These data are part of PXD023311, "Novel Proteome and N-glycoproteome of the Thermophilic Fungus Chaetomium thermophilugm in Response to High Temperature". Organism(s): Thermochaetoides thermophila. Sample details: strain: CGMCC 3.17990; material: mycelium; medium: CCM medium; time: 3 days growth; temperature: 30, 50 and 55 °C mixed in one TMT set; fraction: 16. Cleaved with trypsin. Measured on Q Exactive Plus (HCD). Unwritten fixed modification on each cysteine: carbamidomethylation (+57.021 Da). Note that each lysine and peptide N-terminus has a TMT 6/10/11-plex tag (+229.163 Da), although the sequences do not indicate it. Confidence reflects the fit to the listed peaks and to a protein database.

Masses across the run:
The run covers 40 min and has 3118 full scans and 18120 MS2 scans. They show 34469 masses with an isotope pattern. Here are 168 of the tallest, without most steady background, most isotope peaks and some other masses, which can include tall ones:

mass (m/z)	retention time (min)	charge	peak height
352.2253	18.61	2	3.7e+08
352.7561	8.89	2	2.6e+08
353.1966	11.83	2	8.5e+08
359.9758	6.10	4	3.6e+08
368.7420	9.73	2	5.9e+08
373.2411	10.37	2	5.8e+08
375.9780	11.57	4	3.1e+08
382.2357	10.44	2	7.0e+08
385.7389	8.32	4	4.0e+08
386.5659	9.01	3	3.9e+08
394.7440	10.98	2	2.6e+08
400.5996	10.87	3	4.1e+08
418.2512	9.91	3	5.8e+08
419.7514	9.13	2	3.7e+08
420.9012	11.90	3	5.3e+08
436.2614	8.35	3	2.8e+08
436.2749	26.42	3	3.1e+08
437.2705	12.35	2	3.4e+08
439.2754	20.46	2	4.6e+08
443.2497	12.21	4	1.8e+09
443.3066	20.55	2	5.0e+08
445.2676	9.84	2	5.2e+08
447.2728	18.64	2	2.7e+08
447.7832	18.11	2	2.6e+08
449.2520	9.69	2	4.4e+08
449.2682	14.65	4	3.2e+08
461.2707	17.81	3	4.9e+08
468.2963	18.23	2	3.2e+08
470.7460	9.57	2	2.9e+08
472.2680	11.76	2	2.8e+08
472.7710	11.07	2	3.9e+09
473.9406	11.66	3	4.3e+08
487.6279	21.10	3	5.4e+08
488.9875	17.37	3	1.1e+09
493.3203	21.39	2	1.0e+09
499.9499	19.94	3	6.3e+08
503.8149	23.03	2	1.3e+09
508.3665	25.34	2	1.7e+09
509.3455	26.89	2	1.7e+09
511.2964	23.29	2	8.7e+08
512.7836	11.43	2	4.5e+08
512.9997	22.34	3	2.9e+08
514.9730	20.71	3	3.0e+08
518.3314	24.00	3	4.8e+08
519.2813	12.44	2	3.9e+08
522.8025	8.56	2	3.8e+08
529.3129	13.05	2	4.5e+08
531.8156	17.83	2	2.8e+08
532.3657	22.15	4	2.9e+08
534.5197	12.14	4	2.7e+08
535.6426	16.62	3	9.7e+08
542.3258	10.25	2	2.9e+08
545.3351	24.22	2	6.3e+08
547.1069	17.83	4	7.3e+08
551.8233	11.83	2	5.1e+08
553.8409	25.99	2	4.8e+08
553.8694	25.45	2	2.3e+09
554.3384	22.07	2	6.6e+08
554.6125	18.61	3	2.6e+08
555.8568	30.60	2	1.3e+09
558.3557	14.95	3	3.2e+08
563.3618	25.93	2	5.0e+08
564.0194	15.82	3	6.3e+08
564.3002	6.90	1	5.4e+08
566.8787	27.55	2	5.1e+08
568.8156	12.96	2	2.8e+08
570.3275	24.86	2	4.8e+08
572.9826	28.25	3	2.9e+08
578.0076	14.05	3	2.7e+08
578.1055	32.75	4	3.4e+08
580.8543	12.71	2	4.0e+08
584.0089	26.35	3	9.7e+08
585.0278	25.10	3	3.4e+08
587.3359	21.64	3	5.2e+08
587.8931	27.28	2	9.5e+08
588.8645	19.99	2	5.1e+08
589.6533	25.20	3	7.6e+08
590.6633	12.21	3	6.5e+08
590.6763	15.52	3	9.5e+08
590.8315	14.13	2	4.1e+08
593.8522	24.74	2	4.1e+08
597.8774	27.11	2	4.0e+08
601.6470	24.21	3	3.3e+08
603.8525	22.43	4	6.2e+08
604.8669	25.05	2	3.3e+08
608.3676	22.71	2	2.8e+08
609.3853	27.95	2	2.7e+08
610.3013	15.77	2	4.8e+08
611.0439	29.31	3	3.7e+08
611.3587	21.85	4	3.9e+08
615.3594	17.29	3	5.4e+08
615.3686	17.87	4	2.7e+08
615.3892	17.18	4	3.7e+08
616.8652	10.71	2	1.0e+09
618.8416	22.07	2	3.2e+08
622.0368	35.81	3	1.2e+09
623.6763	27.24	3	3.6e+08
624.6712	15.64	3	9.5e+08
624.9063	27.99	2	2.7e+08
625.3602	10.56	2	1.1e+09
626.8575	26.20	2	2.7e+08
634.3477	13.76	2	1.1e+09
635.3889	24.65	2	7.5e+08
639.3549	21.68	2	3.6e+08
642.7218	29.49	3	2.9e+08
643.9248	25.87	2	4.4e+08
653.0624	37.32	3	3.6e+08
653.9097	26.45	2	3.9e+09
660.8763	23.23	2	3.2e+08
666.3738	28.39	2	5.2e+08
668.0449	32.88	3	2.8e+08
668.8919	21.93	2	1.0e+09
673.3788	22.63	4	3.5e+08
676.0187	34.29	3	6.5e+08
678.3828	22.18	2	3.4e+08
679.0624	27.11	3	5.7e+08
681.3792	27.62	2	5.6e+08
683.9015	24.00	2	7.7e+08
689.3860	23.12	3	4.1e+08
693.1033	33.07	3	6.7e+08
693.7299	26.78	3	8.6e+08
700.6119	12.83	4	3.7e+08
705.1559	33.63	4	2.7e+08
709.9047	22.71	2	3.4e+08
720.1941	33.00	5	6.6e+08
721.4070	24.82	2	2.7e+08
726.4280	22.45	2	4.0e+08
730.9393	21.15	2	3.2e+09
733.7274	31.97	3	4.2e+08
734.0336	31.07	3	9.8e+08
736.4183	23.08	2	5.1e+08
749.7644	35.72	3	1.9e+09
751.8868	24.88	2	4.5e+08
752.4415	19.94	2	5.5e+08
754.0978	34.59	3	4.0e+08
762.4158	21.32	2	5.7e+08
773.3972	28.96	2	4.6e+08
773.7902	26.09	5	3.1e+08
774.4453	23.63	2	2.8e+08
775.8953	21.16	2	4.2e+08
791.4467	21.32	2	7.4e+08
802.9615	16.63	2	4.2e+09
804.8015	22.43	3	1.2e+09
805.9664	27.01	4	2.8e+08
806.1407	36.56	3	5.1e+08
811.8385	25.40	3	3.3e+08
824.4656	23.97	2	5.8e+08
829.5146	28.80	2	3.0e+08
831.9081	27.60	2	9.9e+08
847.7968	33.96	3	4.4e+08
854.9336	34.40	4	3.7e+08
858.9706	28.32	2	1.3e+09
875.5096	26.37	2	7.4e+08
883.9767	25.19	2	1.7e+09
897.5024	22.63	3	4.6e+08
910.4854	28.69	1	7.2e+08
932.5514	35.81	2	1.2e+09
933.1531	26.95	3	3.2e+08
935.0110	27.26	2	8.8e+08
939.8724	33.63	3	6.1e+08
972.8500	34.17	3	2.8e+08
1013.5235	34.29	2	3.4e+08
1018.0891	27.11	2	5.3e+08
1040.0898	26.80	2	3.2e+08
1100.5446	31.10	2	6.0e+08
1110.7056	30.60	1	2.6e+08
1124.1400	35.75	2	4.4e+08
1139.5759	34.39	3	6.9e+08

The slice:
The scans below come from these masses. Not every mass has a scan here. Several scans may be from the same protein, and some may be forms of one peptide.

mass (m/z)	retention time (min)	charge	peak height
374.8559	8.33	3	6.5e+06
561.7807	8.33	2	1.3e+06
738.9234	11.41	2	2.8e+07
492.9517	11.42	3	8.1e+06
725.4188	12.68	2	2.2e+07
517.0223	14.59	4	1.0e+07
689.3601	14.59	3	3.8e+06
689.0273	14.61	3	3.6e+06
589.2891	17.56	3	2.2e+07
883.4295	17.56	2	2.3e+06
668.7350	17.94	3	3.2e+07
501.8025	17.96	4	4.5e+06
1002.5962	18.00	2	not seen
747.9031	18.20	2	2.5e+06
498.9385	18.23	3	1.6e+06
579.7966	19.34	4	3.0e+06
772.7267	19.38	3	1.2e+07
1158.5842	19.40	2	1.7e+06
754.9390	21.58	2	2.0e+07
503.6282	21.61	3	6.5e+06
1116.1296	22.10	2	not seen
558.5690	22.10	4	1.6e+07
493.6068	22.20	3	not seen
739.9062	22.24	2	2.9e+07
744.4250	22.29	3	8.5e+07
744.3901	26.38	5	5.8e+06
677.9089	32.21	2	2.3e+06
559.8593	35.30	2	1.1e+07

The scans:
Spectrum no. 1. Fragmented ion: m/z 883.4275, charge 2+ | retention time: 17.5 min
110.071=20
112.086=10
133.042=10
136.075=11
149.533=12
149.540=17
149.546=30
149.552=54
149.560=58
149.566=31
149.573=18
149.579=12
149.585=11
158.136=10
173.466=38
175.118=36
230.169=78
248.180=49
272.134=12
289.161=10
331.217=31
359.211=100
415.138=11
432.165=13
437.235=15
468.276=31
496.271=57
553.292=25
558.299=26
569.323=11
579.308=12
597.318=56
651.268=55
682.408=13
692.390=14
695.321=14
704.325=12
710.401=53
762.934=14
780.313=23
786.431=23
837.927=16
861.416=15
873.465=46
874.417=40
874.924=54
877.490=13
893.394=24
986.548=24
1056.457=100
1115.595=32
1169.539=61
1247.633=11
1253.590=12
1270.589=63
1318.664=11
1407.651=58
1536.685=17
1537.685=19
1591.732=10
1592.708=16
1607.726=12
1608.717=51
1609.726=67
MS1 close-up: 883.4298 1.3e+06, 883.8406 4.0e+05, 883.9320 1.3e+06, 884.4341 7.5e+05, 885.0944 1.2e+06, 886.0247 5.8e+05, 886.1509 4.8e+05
Fragment assignments: [(175.118, "y(1)"), (289.161, "y(2)"), (651.268, "y(5)"), (780.313, "y(6)"), (893.394, "y(7)"), (1056.457, "y(8)"), (1169.539, "y(9)"), (1270.589, "y(10)"), (1407.651, "y(11)"), (704.325, "y(11)^2"), (359.211, "b(1)"), (496.271, "b(2)"), (597.318, "b(3)"), (710.401, "b(4)"), (873.465, "b(5)"), (986.548, "b(6)"), (1115.595, "b(7)"), (558.299, "b(7)^2"), (1591.732, "b(11)"), (272.134, "y(2)-NH3"), (432.165, "y(3)-NH3"), (695.321, "y(11)-H2O^2"), (579.308, "b(3)-H2O"), (692.390, "b(4)-H2O"), (331.217, "a(1)"), (468.276, "a(2)"), (569.323, "a(3)"), (682.408, "a(4)"), (874.417, "precursor-H2O^2"), (874.924, "precursor-NH3^2"), (110.071, "immonium H"), (112.086, "immonium R-NH3"), (133.042, "immonium C(cam)"), (136.075, "immonium Y"), (230.169, "cleaved tag")]
First choice: EHTIYIEMACNR [99%]
From: Alpha-mannosidase (CTHT_0067100, G0SGP6, Chaetomium thermophilum)

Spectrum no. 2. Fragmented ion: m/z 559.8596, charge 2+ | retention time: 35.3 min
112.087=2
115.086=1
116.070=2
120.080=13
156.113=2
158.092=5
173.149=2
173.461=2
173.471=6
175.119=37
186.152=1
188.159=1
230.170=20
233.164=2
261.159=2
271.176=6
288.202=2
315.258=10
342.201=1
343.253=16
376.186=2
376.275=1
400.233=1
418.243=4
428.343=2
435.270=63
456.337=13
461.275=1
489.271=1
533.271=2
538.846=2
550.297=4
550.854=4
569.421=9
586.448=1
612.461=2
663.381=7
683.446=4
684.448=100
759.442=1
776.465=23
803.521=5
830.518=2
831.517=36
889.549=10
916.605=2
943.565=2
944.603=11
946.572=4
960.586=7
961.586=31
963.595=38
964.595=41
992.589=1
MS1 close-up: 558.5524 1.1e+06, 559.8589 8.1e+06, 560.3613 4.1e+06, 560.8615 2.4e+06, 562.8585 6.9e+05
Fragment assignments: [(175.119, "y(1)"), (288.202, "y(2)"), (435.270, "y(3)"), (550.297, "y(4)"), (663.381, "y(5)"), (776.465, "y(6)"), (343.253, "b(1)"), (456.337, "b(2)"), (569.421, "b(3)"), (684.448, "b(4)"), (831.517, "b(5)"), (944.603, "b(6)"), (158.092, "y(1)-NH3"), (271.176, "y(2)-NH3"), (418.243, "y(3)-NH3"), (533.271, "y(4)-NH3"), (759.442, "y(6)-NH3"), (315.258, "a(1)"), (428.343, "a(2)"), (803.521, "a(5)"), (916.605, "a(6)"), (550.854, "precursor-H2O^2"), (233.164, "int. FL-CO"), (261.159, "int. FL"), (342.201, "int. LLD"), (376.186, "int. LDF"), (489.271, "int. LLDF"), (112.087, "immonium R-NH3"), (120.080, "immonium F"), (230.170, "cleaved tag")]
First choice: ILLDFLR [99%]
From: GTPase activator-like protein (CTHT_0061860, G0SFF5, Chaetomium thermophilum)

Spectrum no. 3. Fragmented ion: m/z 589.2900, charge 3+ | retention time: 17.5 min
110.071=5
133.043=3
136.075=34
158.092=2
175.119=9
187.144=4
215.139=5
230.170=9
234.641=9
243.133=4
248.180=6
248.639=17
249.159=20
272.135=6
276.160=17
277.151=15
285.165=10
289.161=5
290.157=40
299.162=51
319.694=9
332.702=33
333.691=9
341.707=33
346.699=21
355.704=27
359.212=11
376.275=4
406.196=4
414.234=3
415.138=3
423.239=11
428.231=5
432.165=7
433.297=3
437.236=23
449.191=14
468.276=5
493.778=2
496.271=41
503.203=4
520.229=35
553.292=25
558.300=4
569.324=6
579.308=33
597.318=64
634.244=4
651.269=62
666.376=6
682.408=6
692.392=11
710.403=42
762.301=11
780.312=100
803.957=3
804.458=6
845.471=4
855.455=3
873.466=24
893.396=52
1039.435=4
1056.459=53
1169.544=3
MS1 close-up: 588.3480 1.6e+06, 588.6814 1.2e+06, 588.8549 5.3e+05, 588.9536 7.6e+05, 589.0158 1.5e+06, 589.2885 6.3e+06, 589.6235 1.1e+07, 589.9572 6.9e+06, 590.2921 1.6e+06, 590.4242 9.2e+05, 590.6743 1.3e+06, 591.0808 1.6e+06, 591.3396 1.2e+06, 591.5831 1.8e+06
Same neutral mass as scan 1, at another charge and at about the same time. Shared peaks include scan 1's b(7)^2, y(1), y(2), y(5), y(6), y(7), y(8) and y(9).
Fragment assignments: [(175.119, "y(1)"), (289.161, "y(2)"), (449.191, "y(3)"), (520.229, "y(4)"), (651.269, "y(5)"), (780.312, "y(6)"), (893.396, "y(7)"), (1056.459, "y(8)"), (1169.544, "y(9)"), (359.212, "b(1)"), (496.271, "b(2)"), (248.639, "b(2)^2"), (597.318, "b(3)"), (299.162, "b(3)^2"), (710.403, "b(4)"), (355.704, "b(4)^2"), (873.466, "b(5)"), (437.236, "b(5)^2"), (493.778, "b(6)^2"), (558.300, "b(7)^2"), (158.092, "y(1)-NH3"), (272.135, "y(2)-NH3"), (432.165, "y(3)-NH3"), (503.203, "y(4)-NH3"), (634.244, "y(5)-NH3"), (762.301, "y(6)-H2O"), (1039.435, "y(8)-NH3"), (579.308, "b(3)-H2O"), (290.157, "b(3)-H2O^2"), (692.392, "b(4)-H2O"), (346.699, "b(4)-H2O^2"), (855.455, "b(5)-H2O"), (428.231, "b(5)-H2O^2"), (468.276, "a(2)"), (569.324, "a(3)"), (682.408, "a(4)"), (845.471, "a(5)"), (187.144, "int. TI-CO"), (215.139, "int. TI"), (243.133, "int. IE"), (406.196, "int. YIE"), (110.071, "immonium H"), (133.043, "immonium C(cam)"), (136.075, "immonium Y"), (230.170, "cleaved tag")]
First choice: EHTIYIEMACNR [99%]
From: Alpha-mannosidase (CTHT_0067100, G0SGP6, Chaetomium thermophilum)

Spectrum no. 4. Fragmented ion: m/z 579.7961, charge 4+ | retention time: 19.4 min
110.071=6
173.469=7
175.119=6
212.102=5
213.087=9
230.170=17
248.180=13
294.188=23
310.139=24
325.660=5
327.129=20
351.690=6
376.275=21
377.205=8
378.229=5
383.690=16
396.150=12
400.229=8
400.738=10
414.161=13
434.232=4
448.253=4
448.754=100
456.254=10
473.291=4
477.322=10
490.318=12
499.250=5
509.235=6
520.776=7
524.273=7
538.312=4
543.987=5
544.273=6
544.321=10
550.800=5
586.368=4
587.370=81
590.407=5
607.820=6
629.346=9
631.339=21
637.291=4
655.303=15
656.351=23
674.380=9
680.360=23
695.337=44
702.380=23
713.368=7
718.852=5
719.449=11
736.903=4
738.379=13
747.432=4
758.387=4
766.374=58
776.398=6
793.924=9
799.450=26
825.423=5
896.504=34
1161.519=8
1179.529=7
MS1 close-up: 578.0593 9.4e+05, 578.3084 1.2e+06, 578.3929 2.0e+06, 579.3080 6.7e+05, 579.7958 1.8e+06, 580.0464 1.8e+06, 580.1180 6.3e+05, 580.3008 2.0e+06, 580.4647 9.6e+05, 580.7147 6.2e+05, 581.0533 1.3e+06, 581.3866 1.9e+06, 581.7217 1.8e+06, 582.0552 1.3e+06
Fragment assignments: [(376.275, "y(1)"), (490.318, "y(2)"), (587.370, "y(3)"), (294.188, "y(3)^2"), (799.450, "y(5)"), (400.229, "y(5)^2"), (896.504, "y(6)"), (448.754, "y(6)^2"), (377.205, "b(1)"), (524.273, "b(2)"), (695.337, "b(4)"), (766.374, "b(5)"), (1179.529, "b(10)"), (473.291, "y(2)-NH3"), (631.339, "b(4)-CH4SO"), (702.380, "b(5)-CH4SO"), (1161.519, "b(10)-H2O"), (738.379, "a(5)"), (212.102, "int. PN"), (213.087, "int. PD"), (310.139, "int. PPD"), (327.129, "int. DPN"), (414.161, "int. PGGDS"), (230.170, "cleaved tag")]
First choice: M[+15.9949]FGNAPGGDSIQPPDPNK [99%]
From: Alpha-mannosidase (CTHT_0067100, G0SGP6, Chaetomium thermophilum)

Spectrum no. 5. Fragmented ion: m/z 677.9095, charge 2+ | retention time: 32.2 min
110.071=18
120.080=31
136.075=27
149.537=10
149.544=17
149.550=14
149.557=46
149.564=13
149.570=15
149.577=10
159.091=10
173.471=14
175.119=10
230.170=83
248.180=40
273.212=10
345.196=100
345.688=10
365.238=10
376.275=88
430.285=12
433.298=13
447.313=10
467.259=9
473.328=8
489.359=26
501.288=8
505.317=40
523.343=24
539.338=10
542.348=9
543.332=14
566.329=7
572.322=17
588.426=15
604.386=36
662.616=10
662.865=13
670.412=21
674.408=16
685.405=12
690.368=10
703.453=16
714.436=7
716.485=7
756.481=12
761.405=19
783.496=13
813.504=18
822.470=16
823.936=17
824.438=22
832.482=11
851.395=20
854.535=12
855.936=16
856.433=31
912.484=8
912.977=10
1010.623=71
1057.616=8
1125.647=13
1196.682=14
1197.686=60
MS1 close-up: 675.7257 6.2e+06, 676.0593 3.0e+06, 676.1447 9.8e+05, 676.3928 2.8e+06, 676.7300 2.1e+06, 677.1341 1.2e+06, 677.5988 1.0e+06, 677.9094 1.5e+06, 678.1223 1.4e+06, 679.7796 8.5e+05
Fragment assignments: [(376.275, "y(1)"), (523.343, "y(2)"), (670.412, "y(3)"), (783.496, "y(4)"), (854.535, "y(5)"), (1010.623, "y(7)"), (345.196, "b(1)"), (501.288, "b(3)"), (572.322, "b(4)"), (685.405, "b(5)"), (832.482, "b(6)"), (120.080, "immonium F"), (230.170, "cleaved tag")]
First choice: DGVALFFK [99%]
From: Hsp90 chaperone protein kinase-targeting subunit (CTHT_0026190, G0S6B8, Chaetomium thermophilum)

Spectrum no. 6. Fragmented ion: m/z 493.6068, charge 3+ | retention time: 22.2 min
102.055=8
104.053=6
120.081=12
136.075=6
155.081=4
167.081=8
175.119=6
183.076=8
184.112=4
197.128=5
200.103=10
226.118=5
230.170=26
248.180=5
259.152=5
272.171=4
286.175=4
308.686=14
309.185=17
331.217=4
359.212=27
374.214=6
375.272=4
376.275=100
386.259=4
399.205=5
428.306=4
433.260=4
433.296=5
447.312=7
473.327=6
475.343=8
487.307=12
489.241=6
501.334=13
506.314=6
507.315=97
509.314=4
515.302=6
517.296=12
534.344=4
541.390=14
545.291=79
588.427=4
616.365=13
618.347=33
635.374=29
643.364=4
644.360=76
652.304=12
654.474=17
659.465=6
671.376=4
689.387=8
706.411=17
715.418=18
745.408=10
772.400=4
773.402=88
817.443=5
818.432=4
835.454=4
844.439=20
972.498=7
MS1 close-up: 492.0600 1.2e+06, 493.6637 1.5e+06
Fragment assignments: [(376.275, "y(1)"), (507.315, "y(2)"), (635.374, "y(3)"), (706.411, "y(4)"), (835.454, "y(5)"), (359.212, "b(1)"), (545.291, "b(2)"), (644.360, "b(3)"), (773.402, "b(4)"), (844.439, "b(5)"), (972.498, "b(6)"), (618.347, "y(3)-NH3"), (689.387, "y(4)-NH3"), (817.443, "y(5)-H2O"), (818.432, "y(5)-NH3"), (331.217, "a(1)"), (517.296, "a(2)"), (616.365, "a(3)"), (745.408, "a(4)"), (200.103, "int. AQ"), (102.055, "immonium E"), (104.053, "immonium M"), (230.170, "cleaved tag")]
First choice: EWVEAQMK [99%]
From: Cytochrome oxidase c assembly-domain-containing protein (CTHT_0044980, G0S990, Chaetomium thermophilum)

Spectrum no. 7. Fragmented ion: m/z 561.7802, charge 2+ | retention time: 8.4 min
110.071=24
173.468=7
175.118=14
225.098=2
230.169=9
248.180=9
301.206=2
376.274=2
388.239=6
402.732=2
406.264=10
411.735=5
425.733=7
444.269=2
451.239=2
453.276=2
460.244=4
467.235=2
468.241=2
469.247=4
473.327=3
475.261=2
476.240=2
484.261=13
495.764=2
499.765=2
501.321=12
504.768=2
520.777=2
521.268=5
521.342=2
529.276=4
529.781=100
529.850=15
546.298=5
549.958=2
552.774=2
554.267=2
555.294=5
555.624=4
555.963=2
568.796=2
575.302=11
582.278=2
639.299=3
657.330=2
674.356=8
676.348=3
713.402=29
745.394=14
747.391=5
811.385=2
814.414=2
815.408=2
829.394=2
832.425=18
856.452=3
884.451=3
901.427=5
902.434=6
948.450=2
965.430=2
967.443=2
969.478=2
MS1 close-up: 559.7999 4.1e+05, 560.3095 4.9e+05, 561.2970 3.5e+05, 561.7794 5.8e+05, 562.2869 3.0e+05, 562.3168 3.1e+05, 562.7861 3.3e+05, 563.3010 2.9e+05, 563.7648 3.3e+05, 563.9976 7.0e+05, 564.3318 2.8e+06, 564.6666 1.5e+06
Fragment assignments: [(175.118, "y(1)"), (484.261, "y(4)"), (639.299, "b(3)"), (811.385, "b(5)"), (948.450, "b(6)"), (467.235, "y(4)-NH3"), (575.302, "b(3)-CH4SO"), (676.348, "b(4)-CH4SO"), (747.391, "b(5)-CH4SO"), (529.781, "precursor-CH4SO^2"), (552.774, "precursor-H2O^2"), (110.071, "immonium H"), (230.169, "cleaved tag")]
First choice: M[+15.9949]FDTAHR [90%]
From: Cytochrome oxidase c assembly-domain-containing protein (CTHT_0044980, G0S990, Chaetomium thermophilum)

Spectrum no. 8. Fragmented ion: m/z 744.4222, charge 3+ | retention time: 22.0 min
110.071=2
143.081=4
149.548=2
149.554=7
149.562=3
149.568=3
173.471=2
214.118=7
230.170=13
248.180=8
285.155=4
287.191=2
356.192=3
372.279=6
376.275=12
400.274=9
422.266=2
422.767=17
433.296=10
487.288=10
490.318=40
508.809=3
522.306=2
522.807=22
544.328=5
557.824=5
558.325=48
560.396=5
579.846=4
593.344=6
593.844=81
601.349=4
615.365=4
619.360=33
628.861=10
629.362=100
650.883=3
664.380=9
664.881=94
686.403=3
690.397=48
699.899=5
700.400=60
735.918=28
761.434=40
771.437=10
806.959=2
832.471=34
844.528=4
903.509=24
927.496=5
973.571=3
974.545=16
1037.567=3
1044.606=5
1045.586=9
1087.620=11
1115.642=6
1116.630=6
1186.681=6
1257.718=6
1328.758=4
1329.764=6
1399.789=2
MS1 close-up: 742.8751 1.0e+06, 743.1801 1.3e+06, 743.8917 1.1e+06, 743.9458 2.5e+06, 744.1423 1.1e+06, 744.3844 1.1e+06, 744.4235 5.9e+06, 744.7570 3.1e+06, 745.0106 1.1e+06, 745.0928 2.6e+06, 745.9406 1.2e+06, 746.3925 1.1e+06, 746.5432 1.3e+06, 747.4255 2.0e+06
Fragment assignments: [(376.275, "y(1)"), (433.296, "y(2)"), (490.318, "y(3)"), (619.360, "y(4)"), (690.397, "y(5)"), (761.434, "y(6)"), (832.471, "y(7)"), (903.509, "y(8)"), (974.545, "y(9)"), (1045.586, "y(10)"), (844.528, "b(4)"), (422.767, "b(4)^2"), (973.571, "b(5)"), (487.288, "b(5)^2"), (1044.606, "b(6)"), (522.807, "b(6)^2"), (1115.642, "b(7)"), (558.325, "b(7)^2"), (1186.681, "b(8)"), (593.844, "b(8)^2"), (1257.718, "b(9)"), (629.362, "b(9)^2"), (1328.758, "b(10)"), (664.881, "b(10)^2"), (1399.789, "b(11)"), (700.400, "b(11)^2"), (735.918, "b(12)^2"), (771.437, "b(13)^2"), (806.959, "b(14)^2"), (601.349, "y(4)-H2O"), (143.081, "int. AA"), (214.118, "int. AAA"), (285.155, "int. AAAA"), (230.170, "cleaved tag"), (1329.764, "b(10) isotope")]
First choice: KAADEAAAAAAAAAEGGK [99%]
From: Cytochrome oxidase c assembly-domain-containing protein (CTHT_0044980, G0S990, Chaetomium thermophilum)

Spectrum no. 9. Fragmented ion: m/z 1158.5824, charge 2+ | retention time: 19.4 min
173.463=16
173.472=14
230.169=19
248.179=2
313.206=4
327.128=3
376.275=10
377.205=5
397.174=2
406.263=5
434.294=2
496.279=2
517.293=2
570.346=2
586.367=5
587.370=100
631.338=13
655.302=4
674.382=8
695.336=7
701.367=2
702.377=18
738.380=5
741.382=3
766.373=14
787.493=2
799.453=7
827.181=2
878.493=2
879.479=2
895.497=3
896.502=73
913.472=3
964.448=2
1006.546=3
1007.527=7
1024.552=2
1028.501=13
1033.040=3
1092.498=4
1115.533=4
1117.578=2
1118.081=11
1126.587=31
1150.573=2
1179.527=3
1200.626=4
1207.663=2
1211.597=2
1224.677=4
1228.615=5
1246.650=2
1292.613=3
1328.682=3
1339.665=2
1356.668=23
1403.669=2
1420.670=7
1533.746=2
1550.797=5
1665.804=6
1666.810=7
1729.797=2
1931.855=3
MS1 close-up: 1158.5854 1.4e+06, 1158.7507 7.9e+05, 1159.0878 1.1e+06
The same neutral mass as scan 4, in a different charge state and at about the same time. Recurring here: scan 4's b(1), b(4), b(5), b(10), y(1), y(3), y(5) and y(6).
Fragment assignments: [(376.275, "y(1)"), (587.370, "y(3)"), (799.453, "y(5)"), (896.502, "y(6)"), (1024.552, "y(7)"), (1224.677, "y(9)"), (1550.797, "y(13)"), (377.205, "b(1)"), (695.336, "b(4)"), (766.373, "b(5)"), (1092.498, "b(9)"), (1179.527, "b(10)"), (1292.613, "b(11)"), (1420.670, "b(12)"), (1729.797, "b(15)"), (570.346, "y(3)-NH3"), (878.493, "y(6)-H2O"), (879.479, "y(6)-NH3"), (1006.546, "y(7)-H2O"), (1007.527, "y(7)-NH3"), (517.293, "b(3)-CH4SO"), (631.338, "b(4)-CH4SO"), (702.377, "b(5)-CH4SO"), (913.472, "b(8)-CH4SO"), (1028.501, "b(9)-CH4SO"), (1115.533, "b(10)-CH4SO"), (1228.615, "b(11)-CH4SO"), (1356.668, "b(12)-CH4SO"), (1665.804, "b(15)-CH4SO"), (496.279, "a(2)"), (738.380, "a(5)"), (1126.587, "precursor-CH4SO^2"), (327.128, "int. DPN"), (230.169, "cleaved tag"), (1666.810, "b(15)-CH4SO isotope")]
First choice: M[+15.9949]FGNAPGGDSIQPPDPNK [99%]
From: Alpha-mannosidase (CTHT_0067100, G0SGP6, Chaetomium thermophilum)

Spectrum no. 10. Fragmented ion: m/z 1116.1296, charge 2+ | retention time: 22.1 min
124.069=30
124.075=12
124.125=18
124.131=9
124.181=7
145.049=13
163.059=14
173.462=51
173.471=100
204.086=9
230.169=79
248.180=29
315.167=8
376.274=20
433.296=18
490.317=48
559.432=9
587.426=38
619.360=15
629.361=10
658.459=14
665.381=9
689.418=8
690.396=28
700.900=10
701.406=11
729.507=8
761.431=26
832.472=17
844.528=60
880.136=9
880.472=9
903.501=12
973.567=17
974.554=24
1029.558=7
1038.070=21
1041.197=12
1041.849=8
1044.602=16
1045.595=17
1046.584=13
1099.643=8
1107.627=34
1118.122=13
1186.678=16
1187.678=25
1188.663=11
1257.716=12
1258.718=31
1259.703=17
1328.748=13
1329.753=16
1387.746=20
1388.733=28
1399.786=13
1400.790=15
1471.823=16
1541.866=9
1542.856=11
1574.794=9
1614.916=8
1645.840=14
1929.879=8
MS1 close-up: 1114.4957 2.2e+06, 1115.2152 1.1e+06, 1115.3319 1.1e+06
Same neutral mass as scan 8, in a different charge state and at about the same time. Shared peaks include that scan's y(3), y(4), y(5), y(6), y(7), y(8), y(9) and y(10).
Fragment assignments: [(376.274, "y(1)"), (433.296, "y(2)"), (490.317, "y(3)"), (619.360, "y(4)"), (690.396, "y(5)"), (761.431, "y(6)"), (832.472, "y(7)"), (903.501, "y(8)"), (974.554, "y(9)"), (1045.595, "y(10)"), (1387.746, "y(14)"), (587.426, "b(1)"), (658.459, "b(2)"), (729.507, "b(3)"), (844.528, "b(4)"), (973.567, "b(5)"), (1044.602, "b(6)"), (1186.678, "b(8)"), (1257.716, "b(9)"), (629.361, "b(9)^2"), (1328.748, "b(10)"), (1399.786, "b(11)"), (1541.866, "b(13)"), (559.432, "a(1)"), (1107.627, "precursor-NH3^2"), (230.169, "cleaved tag"), (1329.753, "b(10) isotope"), (1400.790, "b(11) isotope")]
First choice: KAADEAAAAAAAAAEGGK [99%]
From: Cytochrome oxidase c assembly-domain-containing protein (CTHT_0044980, G0S990, Chaetomium thermophilum)

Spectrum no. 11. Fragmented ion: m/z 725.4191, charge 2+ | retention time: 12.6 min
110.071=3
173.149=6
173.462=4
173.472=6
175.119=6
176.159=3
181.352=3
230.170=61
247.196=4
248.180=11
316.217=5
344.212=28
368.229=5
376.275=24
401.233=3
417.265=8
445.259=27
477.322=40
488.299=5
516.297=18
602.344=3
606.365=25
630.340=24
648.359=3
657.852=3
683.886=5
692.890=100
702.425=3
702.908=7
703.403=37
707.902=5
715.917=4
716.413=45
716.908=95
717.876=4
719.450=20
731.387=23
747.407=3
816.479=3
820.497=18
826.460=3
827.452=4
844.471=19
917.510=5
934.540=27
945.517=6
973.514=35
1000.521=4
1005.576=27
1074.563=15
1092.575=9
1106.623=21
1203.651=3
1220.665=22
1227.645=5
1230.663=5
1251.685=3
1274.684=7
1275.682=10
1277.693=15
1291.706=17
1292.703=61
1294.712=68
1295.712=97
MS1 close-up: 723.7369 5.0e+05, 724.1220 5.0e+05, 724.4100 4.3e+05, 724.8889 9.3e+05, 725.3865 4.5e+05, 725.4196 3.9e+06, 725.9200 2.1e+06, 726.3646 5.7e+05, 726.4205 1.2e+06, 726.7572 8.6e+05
Fragment assignments: [(376.275, "y(1)"), (477.322, "y(2)"), (606.365, "y(3)"), (719.450, "y(4)"), (820.497, "y(5)"), (934.540, "y(6)"), (1005.576, "y(7)"), (1106.623, "y(8)"), (344.212, "b(1)"), (445.259, "b(2)"), (516.297, "b(3)"), (630.340, "b(4)"), (731.387, "b(5)"), (844.471, "b(6)"), (973.514, "b(7)"), (1074.563, "b(8)"), (702.425, "y(4)-NH3"), (917.510, "y(6)-NH3"), (826.460, "b(6)-H2O"), (827.452, "b(6)-NH3"), (316.217, "a(1)"), (417.265, "a(2)"), (488.299, "a(3)"), (602.344, "a(4)"), (816.479, "a(6)"), (945.517, "a(7)"), (716.413, "precursor-H2O^2"), (716.908, "precursor-NH3^2"), (230.170, "cleaved tag")]
First choice: NTANTLETK [99%]
From: Mitochondrial outer membrane protein porin (CTHT_0063120, G0SEB1, Chaetomium thermophilum)

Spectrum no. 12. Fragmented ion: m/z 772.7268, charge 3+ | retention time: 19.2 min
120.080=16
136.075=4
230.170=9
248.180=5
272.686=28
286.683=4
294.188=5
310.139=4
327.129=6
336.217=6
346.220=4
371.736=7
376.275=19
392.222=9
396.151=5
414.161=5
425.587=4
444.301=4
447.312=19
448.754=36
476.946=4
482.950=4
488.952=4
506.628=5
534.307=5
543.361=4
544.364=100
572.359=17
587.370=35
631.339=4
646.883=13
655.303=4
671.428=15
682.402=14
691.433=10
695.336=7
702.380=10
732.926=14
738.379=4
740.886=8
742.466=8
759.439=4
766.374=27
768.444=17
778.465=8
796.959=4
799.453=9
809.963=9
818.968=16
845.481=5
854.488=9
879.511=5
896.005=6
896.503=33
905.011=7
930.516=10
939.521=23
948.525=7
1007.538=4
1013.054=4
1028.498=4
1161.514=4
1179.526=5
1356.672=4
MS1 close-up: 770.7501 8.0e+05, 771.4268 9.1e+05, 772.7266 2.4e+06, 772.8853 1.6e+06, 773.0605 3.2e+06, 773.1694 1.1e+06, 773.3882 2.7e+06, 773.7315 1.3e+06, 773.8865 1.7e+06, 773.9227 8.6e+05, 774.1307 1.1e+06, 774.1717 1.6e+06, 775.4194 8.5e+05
The same neutral mass as scan 4, at another charge and at about the same time. Recurring here: scan 4's b(5), b(10), y(1), y(3), y(3)^2, y(5), y(6) and y(6)^2.
Fragment assignments: [(376.275, "y(1)"), (587.370, "y(3)"), (294.188, "y(3)^2"), (799.453, "y(5)"), (896.503, "y(6)"), (448.754, "y(6)^2"), (695.336, "b(4)"), (766.374, "b(5)"), (1179.526, "b(10)"), (1007.538, "y(7)-NH3"), (631.339, "b(4)-CH4SO"), (702.380, "b(5)-CH4SO"), (1028.498, "b(9)-CH4SO"), (1161.514, "b(10)-H2O"), (1356.672, "b(12)-CH4SO"), (738.379, "a(5)"), (310.139, "int. PPD"), (327.129, "int. DPN"), (414.161, "int. PGGDS"), (120.080, "immonium F"), (230.170, "cleaved tag")]
First choice: M[+15.9949]FGNAPGGDSIQPPDPNK [90%]
From: Alpha-mannosidase (CTHT_0067100, G0SGP6, Chaetomium thermophilum)

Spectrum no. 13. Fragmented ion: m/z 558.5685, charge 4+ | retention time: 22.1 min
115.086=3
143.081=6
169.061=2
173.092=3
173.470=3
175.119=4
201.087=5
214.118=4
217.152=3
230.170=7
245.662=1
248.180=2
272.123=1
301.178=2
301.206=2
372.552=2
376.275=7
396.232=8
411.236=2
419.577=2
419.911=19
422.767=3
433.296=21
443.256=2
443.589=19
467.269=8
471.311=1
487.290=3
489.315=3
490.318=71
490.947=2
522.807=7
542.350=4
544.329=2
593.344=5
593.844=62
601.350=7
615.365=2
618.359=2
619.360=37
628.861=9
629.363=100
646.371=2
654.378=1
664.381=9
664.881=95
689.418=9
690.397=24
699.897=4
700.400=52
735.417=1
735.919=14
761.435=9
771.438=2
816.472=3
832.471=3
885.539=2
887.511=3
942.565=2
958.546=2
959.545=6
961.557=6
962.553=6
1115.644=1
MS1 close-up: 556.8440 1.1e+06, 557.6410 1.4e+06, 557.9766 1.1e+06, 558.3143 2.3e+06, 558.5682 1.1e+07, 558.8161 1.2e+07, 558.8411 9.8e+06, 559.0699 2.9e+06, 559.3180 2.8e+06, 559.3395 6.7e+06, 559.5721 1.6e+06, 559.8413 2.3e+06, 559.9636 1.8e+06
The same neutral mass as scan 8, at another charge and at about the same time. Shared peaks include that scan's b(13)^2, y(1), y(2), y(3), y(4), y(5), y(6) and y(7).
Fragment assignments: [(376.275, "y(1)"), (433.296, "y(2)"), (217.152, "y(2)^2"), (490.318, "y(3)"), (245.662, "y(3)^2"), (619.360, "y(4)"), (690.397, "y(5)"), (761.435, "y(6)"), (832.471, "y(7)"), (422.767, "b(4)^2"), (487.290, "b(5)^2"), (522.807, "b(6)^2"), (1115.644, "b(7)"), (593.844, "b(8)^2"), (629.363, "b(9)^2"), (664.881, "b(10)^2"), (700.400, "b(11)^2"), (735.919, "b(12)^2"), (771.438, "b(13)^2"), (601.350, "y(4)-H2O"), (301.178, "y(4)-H2O^2"), (443.256, "y(8)-H2O^2"), (115.086, "int. AA-CO"), (143.081, "int. AA"), (173.092, "int. EA-CO"), (201.087, "int. EA"), (214.118, "int. AAA"), (272.123, "int. EAA"), (230.170, "cleaved tag")]
First choice: KAADEAAAAAAAAAEGGK [99%]
From: Cytochrome oxidase c assembly-domain-containing protein (CTHT_0044980, G0S990, Chaetomium thermophilum)

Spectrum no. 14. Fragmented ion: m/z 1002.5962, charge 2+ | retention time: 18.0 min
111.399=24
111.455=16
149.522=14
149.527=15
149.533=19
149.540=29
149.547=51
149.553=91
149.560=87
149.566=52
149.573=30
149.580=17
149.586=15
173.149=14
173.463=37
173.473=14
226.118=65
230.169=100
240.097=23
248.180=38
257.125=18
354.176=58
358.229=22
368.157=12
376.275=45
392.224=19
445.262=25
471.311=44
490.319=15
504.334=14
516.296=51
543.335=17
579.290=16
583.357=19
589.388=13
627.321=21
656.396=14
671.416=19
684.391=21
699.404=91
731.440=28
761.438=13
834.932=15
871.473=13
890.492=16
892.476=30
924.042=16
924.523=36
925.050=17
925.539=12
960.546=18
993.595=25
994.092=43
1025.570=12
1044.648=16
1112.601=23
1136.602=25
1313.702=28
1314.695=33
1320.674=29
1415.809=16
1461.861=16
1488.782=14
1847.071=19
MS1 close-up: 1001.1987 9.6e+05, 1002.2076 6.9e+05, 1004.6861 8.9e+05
Fragment assignments: [(376.275, "y(1)"), (490.319, "y(2)"), (589.388, "y(3)"), (960.546, "y(6)"), (1461.861, "y(9)"), (731.440, "y(9)^2"), (543.335, "b(3)"), (1044.648, "b(6)"), (1415.809, "b(9)"), (699.404, "b(9)-H2O^2"), (993.595, "precursor-H2O^2"), (994.092, "precursor-NH3^2"), (230.169, "cleaved tag")]
First choice: ALESGKLEEVNK [90%]
From: Hsp90 chaperone protein kinase-targeting subunit (CTHT_0026190, G0S6B8, Chaetomium thermophilum)

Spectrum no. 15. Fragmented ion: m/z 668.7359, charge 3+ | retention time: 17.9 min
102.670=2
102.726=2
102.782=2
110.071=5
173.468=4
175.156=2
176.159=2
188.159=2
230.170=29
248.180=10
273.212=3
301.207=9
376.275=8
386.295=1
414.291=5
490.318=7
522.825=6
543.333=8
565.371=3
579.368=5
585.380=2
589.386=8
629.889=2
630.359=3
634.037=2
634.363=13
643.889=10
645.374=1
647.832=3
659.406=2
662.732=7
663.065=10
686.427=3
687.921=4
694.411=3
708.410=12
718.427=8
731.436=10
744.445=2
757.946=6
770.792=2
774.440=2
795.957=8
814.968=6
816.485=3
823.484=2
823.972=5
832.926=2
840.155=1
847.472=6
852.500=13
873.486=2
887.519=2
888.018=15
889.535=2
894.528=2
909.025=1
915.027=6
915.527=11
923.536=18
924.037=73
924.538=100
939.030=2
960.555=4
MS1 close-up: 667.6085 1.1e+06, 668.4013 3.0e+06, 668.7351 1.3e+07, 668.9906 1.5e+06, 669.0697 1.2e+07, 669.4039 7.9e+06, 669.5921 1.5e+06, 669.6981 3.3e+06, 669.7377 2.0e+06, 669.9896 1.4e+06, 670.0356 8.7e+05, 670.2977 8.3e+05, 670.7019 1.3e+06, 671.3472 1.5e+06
The same neutral mass as scan 14, in a different charge state and at about the same time. Shared peaks include that scan's b(3), y(1), y(2), y(3), y(6) and y(9)^2.
Fragment assignments: [(376.275, "y(1)"), (490.318, "y(2)"), (589.386, "y(3)"), (718.427, "y(4)"), (847.472, "y(5)"), (960.555, "y(6)"), (659.406, "y(7)^2"), (687.921, "y(8)^2"), (731.436, "y(9)^2"), (795.957, "y(10)^2"), (852.500, "y(11)^2"), (301.207, "b(1)"), (414.291, "b(2)"), (543.333, "b(3)"), (630.359, "b(4)"), (522.825, "b(6)^2"), (579.368, "b(7)^2"), (643.889, "b(8)^2"), (708.410, "b(9)^2"), (757.946, "b(10)^2"), (814.968, "b(11)^2"), (273.212, "a(1)"), (386.295, "a(2)"), (662.732, "precursor-H2O^3"), (663.065, "precursor-NH3^3"), (230.170, "cleaved tag")]
First choice: ALESGKLEEVNK [99%]
From: Hsp90 chaperone protein kinase-targeting subunit (CTHT_0026190, G0S6B8, Chaetomium thermophilum)

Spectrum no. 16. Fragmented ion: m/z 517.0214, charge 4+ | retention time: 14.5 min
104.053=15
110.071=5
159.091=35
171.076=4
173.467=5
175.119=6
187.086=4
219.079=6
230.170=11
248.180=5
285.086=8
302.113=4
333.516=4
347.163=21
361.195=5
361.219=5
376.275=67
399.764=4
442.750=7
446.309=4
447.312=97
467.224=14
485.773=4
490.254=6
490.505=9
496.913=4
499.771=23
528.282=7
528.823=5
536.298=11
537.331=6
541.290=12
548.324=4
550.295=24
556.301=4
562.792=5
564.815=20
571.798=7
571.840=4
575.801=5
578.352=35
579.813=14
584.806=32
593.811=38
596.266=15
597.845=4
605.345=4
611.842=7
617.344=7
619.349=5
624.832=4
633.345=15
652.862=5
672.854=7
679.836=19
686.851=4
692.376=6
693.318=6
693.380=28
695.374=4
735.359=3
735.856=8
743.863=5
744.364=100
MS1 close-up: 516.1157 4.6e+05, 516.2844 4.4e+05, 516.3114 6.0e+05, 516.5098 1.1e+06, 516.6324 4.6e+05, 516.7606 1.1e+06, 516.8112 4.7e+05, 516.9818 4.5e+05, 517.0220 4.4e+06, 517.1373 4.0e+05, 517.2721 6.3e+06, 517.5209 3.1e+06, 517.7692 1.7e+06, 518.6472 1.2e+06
Fragment assignments: [(376.275, "y(1)"), (447.312, "y(2)"), (578.352, "y(3)"), (693.380, "y(4)"), (361.219, "b(4)^2"), (442.750, "b(5)^2"), (499.771, "b(6)^2"), (333.516, "b(6)^3"), (550.295, "b(7)^2"), (593.811, "b(8)^2"), (686.851, "b(9)^2"), (744.364, "b(10)^2"), (541.290, "b(7)-H2O^2"), (584.806, "b(8)-H2O^2"), (735.359, "b(10)-H2O^2"), (735.856, "b(10)-NH3^2"), (302.113, "int. WD"), (104.053, "immonium M"), (110.071, "immonium H"), (159.091, "immonium W"), (230.170, "cleaved tag")]
First choice: RPTHYNTSWDMAK [99%]
From: Alpha-mannosidase (CTHT_0067100, G0SGP6, Chaetomium thermophilum)

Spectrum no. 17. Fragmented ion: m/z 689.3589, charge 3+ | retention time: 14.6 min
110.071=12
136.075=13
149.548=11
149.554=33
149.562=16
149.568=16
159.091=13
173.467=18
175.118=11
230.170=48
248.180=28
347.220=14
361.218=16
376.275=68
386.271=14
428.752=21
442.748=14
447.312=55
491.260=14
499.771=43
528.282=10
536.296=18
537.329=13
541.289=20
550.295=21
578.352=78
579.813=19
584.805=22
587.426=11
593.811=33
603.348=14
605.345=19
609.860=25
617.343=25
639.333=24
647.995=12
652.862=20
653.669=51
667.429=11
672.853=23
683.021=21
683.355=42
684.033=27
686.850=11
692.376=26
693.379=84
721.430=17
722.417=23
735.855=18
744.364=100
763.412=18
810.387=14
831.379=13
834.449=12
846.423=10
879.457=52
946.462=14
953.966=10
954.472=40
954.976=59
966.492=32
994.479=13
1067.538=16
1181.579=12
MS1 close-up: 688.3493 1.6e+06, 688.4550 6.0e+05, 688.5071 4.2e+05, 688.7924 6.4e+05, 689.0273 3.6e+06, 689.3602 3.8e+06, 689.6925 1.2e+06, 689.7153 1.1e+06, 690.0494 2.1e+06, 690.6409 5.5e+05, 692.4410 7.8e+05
Fragment assignments: [(376.275, "y(1)"), (447.312, "y(2)"), (578.352, "y(3)"), (693.379, "y(4)"), (879.457, "y(5)"), (966.492, "y(6)"), (1067.538, "y(7)"), (1181.579, "y(8)"), (386.271, "b(1)"), (721.430, "b(4)"), (361.218, "b(4)^2"), (442.748, "b(5)^2"), (499.771, "b(6)^2"), (550.295, "b(7)^2"), (593.811, "b(8)^2"), (686.850, "b(9)^2"), (744.364, "b(10)^2"), (491.260, "b(6)-NH3^2"), (541.289, "b(7)-H2O^2"), (584.805, "b(8)-H2O^2"), (735.855, "b(10)-NH3^2"), (683.021, "precursor-H2O^3"), (683.355, "precursor-NH3^3"), (110.071, "immonium H"), (136.075, "immonium Y"), (159.091, "immonium W"), (230.170, "cleaved tag")]
First choice: RPTHYNTSWDMAK at M+1 [99%]
From: Alpha-mannosidase (CTHT_0067100, G0SGP6, Chaetomium thermophilum)

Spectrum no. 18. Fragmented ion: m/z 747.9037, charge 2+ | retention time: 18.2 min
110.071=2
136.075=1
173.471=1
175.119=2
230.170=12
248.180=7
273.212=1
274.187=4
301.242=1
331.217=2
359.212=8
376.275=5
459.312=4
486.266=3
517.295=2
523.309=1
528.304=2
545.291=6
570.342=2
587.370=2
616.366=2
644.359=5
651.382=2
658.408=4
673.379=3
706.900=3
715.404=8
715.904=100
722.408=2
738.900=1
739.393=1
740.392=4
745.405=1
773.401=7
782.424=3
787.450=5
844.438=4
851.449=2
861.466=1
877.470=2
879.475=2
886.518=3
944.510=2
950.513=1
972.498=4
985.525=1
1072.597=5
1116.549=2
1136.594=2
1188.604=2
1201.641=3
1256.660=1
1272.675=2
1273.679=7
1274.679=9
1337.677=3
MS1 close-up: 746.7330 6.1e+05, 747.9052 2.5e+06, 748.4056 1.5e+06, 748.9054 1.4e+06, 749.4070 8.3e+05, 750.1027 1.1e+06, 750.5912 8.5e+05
Against scan 6, this peptide measures about 15.99 Da heavier. Shared peaks include that scan's b(1), b(2), b(3), b(4), b(5), b(6) and y(1). Moved by the same mass: scan 6's y(2) to 523.309, y(4) to 722.408, y(5) to 851.449.
Fragment assignments: [(376.275, "y(1)"), (523.309, "y(2)"), (722.408, "y(4)"), (851.449, "y(5)"), (950.513, "y(6)"), (1136.594, "y(7)"), (359.212, "b(1)"), (545.291, "b(2)"), (644.359, "b(3)"), (773.401, "b(4)"), (844.438, "b(5)"), (972.498, "b(6)"), (459.312, "y(2)-CH4SO"), (587.370, "y(3)-CH4SO"), (658.408, "y(4)-CH4SO"), (787.450, "y(5)-CH4SO"), (886.518, "y(6)-CH4SO"), (1072.597, "y(7)-CH4SO"), (331.217, "a(1)"), (517.295, "a(2)"), (616.366, "a(3)"), (745.405, "a(4)"), (715.904, "precursor-CH4SO^2"), (738.900, "precursor-H2O^2"), (739.393, "precursor-NH3^2"), (230.170, "cleaved tag")]
First choice: EWVEAQM[+15.9949]K [99%]
From: Cytochrome oxidase c assembly-domain-containing protein (CTHT_0044980, G0S990, Chaetomium thermophilum)

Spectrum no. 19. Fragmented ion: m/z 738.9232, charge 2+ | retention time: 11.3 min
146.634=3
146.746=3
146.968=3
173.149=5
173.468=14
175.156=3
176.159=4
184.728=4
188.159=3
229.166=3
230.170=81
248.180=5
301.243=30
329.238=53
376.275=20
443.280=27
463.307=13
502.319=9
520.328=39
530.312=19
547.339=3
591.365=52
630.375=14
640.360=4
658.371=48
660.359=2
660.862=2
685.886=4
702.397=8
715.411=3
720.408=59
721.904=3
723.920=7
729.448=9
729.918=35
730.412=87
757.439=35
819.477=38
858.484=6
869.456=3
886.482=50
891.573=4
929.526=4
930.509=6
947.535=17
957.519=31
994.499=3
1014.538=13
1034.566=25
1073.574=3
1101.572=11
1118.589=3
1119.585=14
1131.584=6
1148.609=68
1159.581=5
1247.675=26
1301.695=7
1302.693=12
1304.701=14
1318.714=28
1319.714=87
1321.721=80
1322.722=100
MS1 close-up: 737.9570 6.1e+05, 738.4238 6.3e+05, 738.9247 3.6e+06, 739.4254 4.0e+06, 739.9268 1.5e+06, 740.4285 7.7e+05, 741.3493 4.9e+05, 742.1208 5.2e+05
Fragment assignments: [(376.275, "y(1)"), (463.307, "y(2)"), (520.328, "y(3)"), (591.365, "y(4)"), (720.408, "y(5)"), (819.477, "y(6)"), (947.535, "y(7)"), (1034.566, "y(8)"), (1148.609, "y(9)"), (329.238, "b(1)"), (443.280, "b(2)"), (530.312, "b(3)"), (658.371, "b(4)"), (757.439, "b(5)"), (886.482, "b(6)"), (957.519, "b(7)"), (1014.538, "b(8)"), (1101.572, "b(9)"), (702.397, "y(5)-H2O"), (929.526, "y(7)-H2O"), (930.509, "y(7)-NH3"), (1131.584, "y(9)-NH3"), (640.360, "b(4)-H2O"), (869.456, "b(6)-NH3"), (301.243, "a(1)"), (502.319, "a(3)"), (630.375, "a(4)"), (729.448, "a(5)"), (858.484, "a(6)"), (1073.574, "a(9)"), (729.918, "precursor-H2O^2"), (730.412, "precursor-NH3^2"), (230.170, "cleaved tag")]
First choice: VNSQVEAGSK [99%]
From: Mitochondrial outer membrane protein porin (CTHT_0063120, G0SEB1, Chaetomium thermophilum)

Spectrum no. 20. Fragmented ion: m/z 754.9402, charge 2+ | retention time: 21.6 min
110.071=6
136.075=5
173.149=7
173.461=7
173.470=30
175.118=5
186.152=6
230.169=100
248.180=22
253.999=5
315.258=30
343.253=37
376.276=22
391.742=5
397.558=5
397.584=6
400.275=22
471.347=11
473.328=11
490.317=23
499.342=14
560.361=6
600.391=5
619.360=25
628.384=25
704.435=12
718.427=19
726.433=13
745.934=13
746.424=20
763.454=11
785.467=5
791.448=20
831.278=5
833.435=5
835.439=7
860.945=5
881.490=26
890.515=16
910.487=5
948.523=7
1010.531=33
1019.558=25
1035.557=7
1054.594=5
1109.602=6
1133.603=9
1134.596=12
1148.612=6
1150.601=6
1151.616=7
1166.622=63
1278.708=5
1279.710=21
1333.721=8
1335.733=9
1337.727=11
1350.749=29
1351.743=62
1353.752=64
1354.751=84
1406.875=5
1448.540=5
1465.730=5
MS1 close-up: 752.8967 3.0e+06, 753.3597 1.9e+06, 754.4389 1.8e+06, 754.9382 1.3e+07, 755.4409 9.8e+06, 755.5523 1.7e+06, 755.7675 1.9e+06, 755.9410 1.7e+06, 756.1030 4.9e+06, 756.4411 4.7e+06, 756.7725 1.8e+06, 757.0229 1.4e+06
Fragment assignments: [(376.276, "y(1)"), (490.317, "y(2)"), (619.360, "y(3)"), (718.427, "y(4)"), (881.490, "y(5)"), (1010.531, "y(6)"), (1109.602, "y(7)"), (1166.622, "y(8)"), (343.253, "b(1)"), (400.275, "b(2)"), (499.342, "b(3)"), (628.384, "b(4)"), (791.448, "b(5)"), (890.515, "b(6)"), (1019.558, "b(7)"), (1133.603, "b(8)"), (1148.612, "y(8)-H2O"), (315.258, "a(1)"), (471.347, "a(3)"), (600.391, "a(4)"), (763.454, "a(5)"), (745.934, "precursor-H2O^2"), (746.424, "precursor-NH3^2"), (136.075, "immonium Y"), (230.169, "cleaved tag")]
First choice: IGVEYVENK [99%]
From: non-specific serine/threonine protein kinase (CTHT_0035130, G0S6P6, Chaetomium thermophilum)

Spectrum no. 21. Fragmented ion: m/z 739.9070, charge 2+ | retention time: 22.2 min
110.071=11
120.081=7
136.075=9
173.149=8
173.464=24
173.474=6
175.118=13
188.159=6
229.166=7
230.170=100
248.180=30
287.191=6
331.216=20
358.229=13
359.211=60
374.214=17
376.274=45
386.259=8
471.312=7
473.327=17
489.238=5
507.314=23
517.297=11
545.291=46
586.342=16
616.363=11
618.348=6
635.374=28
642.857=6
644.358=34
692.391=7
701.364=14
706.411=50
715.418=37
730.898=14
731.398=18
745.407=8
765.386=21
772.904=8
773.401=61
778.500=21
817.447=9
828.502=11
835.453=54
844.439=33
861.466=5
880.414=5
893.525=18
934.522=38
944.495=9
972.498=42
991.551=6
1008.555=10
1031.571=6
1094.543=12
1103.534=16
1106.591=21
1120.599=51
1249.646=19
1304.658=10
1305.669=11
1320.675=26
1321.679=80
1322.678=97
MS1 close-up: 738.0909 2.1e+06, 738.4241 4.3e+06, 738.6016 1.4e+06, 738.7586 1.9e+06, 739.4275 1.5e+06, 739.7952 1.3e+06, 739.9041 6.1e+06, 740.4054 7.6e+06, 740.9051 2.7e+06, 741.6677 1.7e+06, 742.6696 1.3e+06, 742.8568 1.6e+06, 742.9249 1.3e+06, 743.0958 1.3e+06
The same neutral mass as scan 6, in a different charge state and at about the same time. The peaks in common include scan 6's b(4), b(5), b(6), y(1), y(2), y(3), y(4) and y(5).
Fragment assignments: [(376.274, "y(1)"), (507.314, "y(2)"), (635.374, "y(3)"), (706.411, "y(4)"), (835.453, "y(5)"), (934.522, "y(6)"), (1120.599, "y(7)"), (359.211, "b(1)"), (545.291, "b(2)"), (644.358, "b(3)"), (773.401, "b(4)"), (844.439, "b(5)"), (972.498, "b(6)"), (1103.534, "b(7)"), (618.348, "y(3)-NH3"), (817.447, "y(5)-H2O"), (331.216, "a(1)"), (517.297, "a(2)"), (616.363, "a(3)"), (745.407, "a(4)"), (944.495, "a(6)"), (730.898, "precursor-H2O^2"), (731.398, "precursor-NH3^2"), (230.170, "cleaved tag")]
First choice: EWVEAQMK [99%]
From: Cytochrome oxidase c assembly-domain-containing protein (CTHT_0044980, G0S990, Chaetomium thermophilum)

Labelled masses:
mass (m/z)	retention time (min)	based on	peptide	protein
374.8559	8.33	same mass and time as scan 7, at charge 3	M[+15.9949]FDTAHR	Cytochrome oxidase c assembly-domain-containing protein (G0S990)
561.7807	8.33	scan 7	M[+15.9949]FDTAHR	Cytochrome oxidase c assembly-domain-containing protein (G0S990)
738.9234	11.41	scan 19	VNSQVEAGSK	Mitochondrial outer membrane protein porin (G0SEB1)
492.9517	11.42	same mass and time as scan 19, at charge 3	VNSQVEAGSK	Mitochondrial outer membrane protein porin (G0SEB1)
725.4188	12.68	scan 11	NTANTLETK	Mitochondrial outer membrane protein porin (G0SEB1)
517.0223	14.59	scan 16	RPTHYNTSWDMAK	Alpha-mannosidase (G0SGP6)
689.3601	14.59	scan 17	RPTHYNTSWDMAK at M+1	Alpha-mannosidase (G0SGP6)
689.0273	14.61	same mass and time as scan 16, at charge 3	RPTHYNTSWDMAK	Alpha-mannosidase (G0SGP6)
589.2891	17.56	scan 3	EHTIYIEMACNR	Alpha-mannosidase (G0SGP6)
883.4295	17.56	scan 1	EHTIYIEMACNR	Alpha-mannosidase (G0SGP6)
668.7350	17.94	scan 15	ALESGKLEEVNK	Hsp90 chaperone protein kinase-targeting subunit (G0S6B8)
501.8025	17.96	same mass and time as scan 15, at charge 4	ALESGKLEEVNK	Hsp90 chaperone protein kinase-targeting subunit (G0S6B8)
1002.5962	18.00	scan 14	ALESGKLEEVNK	Hsp90 chaperone protein kinase-targeting subunit (G0S6B8)
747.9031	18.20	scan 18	EWVEAQM[+15.9949]K	Cytochrome oxidase c assembly-domain-containing protein (G0S990)
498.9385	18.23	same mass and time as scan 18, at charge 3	EWVEAQM[+15.9949]K	Cytochrome oxidase c assembly-domain-containing protein (G0S990)
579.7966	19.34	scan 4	M[+15.9949]FGNAPGGDSIQPPDPNK	Alpha-mannosidase (G0SGP6)
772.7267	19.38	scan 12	M[+15.9949]FGNAPGGDSIQPPDPNK	Alpha-mannosidase (G0SGP6)
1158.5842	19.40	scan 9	M[+15.9949]FGNAPGGDSIQPPDPNK	Alpha-mannosidase (G0SGP6)
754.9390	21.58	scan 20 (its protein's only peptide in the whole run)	IGVEYVENK	non-specific serine/threonine protein kinase (G0S6P6) (rests on one peptide)
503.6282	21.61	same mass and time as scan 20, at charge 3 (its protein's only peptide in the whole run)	IGVEYVENK	non-specific serine/threonine protein kinase (G0S6P6) (rests on one peptide)
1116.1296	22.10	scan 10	KAADEAAAAAAAAAEGGK	Cytochrome oxidase c assembly-domain-containing protein (G0S990)
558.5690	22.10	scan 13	KAADEAAAAAAAAAEGGK	Cytochrome oxidase c assembly-domain-containing protein (G0S990)
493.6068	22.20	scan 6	EWVEAQMK	Cytochrome oxidase c assembly-domain-containing protein (G0S990)
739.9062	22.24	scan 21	EWVEAQMK	Cytochrome oxidase c assembly-domain-containing protein (G0S990)
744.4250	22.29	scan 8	KAADEAAAAAAAAAEGGK	Cytochrome oxidase c assembly-domain-containing protein (G0S990)
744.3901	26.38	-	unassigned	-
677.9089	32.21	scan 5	DGVALFFK	Hsp90 chaperone protein kinase-targeting subunit (G0S6B8)
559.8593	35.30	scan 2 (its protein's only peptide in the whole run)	ILLDFLR	GTPase activator-like protein (G0SFF5) (rests on one peptide)

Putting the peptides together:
- Scans 1, 3, 4, 9, 12, 16 and 17: 3 peptides of Alpha-mannosidase (CTHT_0067100, G0SGP6, Chaetomium thermophilum). These scans cover residues 165-194 and 867-879 of its 1079 residues.
- Scans 5, 14 and 15: 2 peptides of Hsp90 chaperone protein kinase-targeting subunit (CTHT_0026190, G0S6B8, Chaetomium thermophilum). These scans cover residues 321-328 and 420-431 of its 503 residues.
- Scans 6, 7, 8, 10, 13, 18 and 21: 3 peptides of Cytochrome oxidase c assembly-domain-containing protein (CTHT_0044980, G0S990, Chaetomium thermophilum). These scans cover residues 108-114, 148-155 and 334-351 of its 360 residues.
- Scans 11 and 19: 2 peptides of Mitochondrial outer membrane protein porin (CTHT_0063120, G0SEB1, Chaetomium thermophilum). These scans cover residues 75-83 and 197-206 of its 283 residues.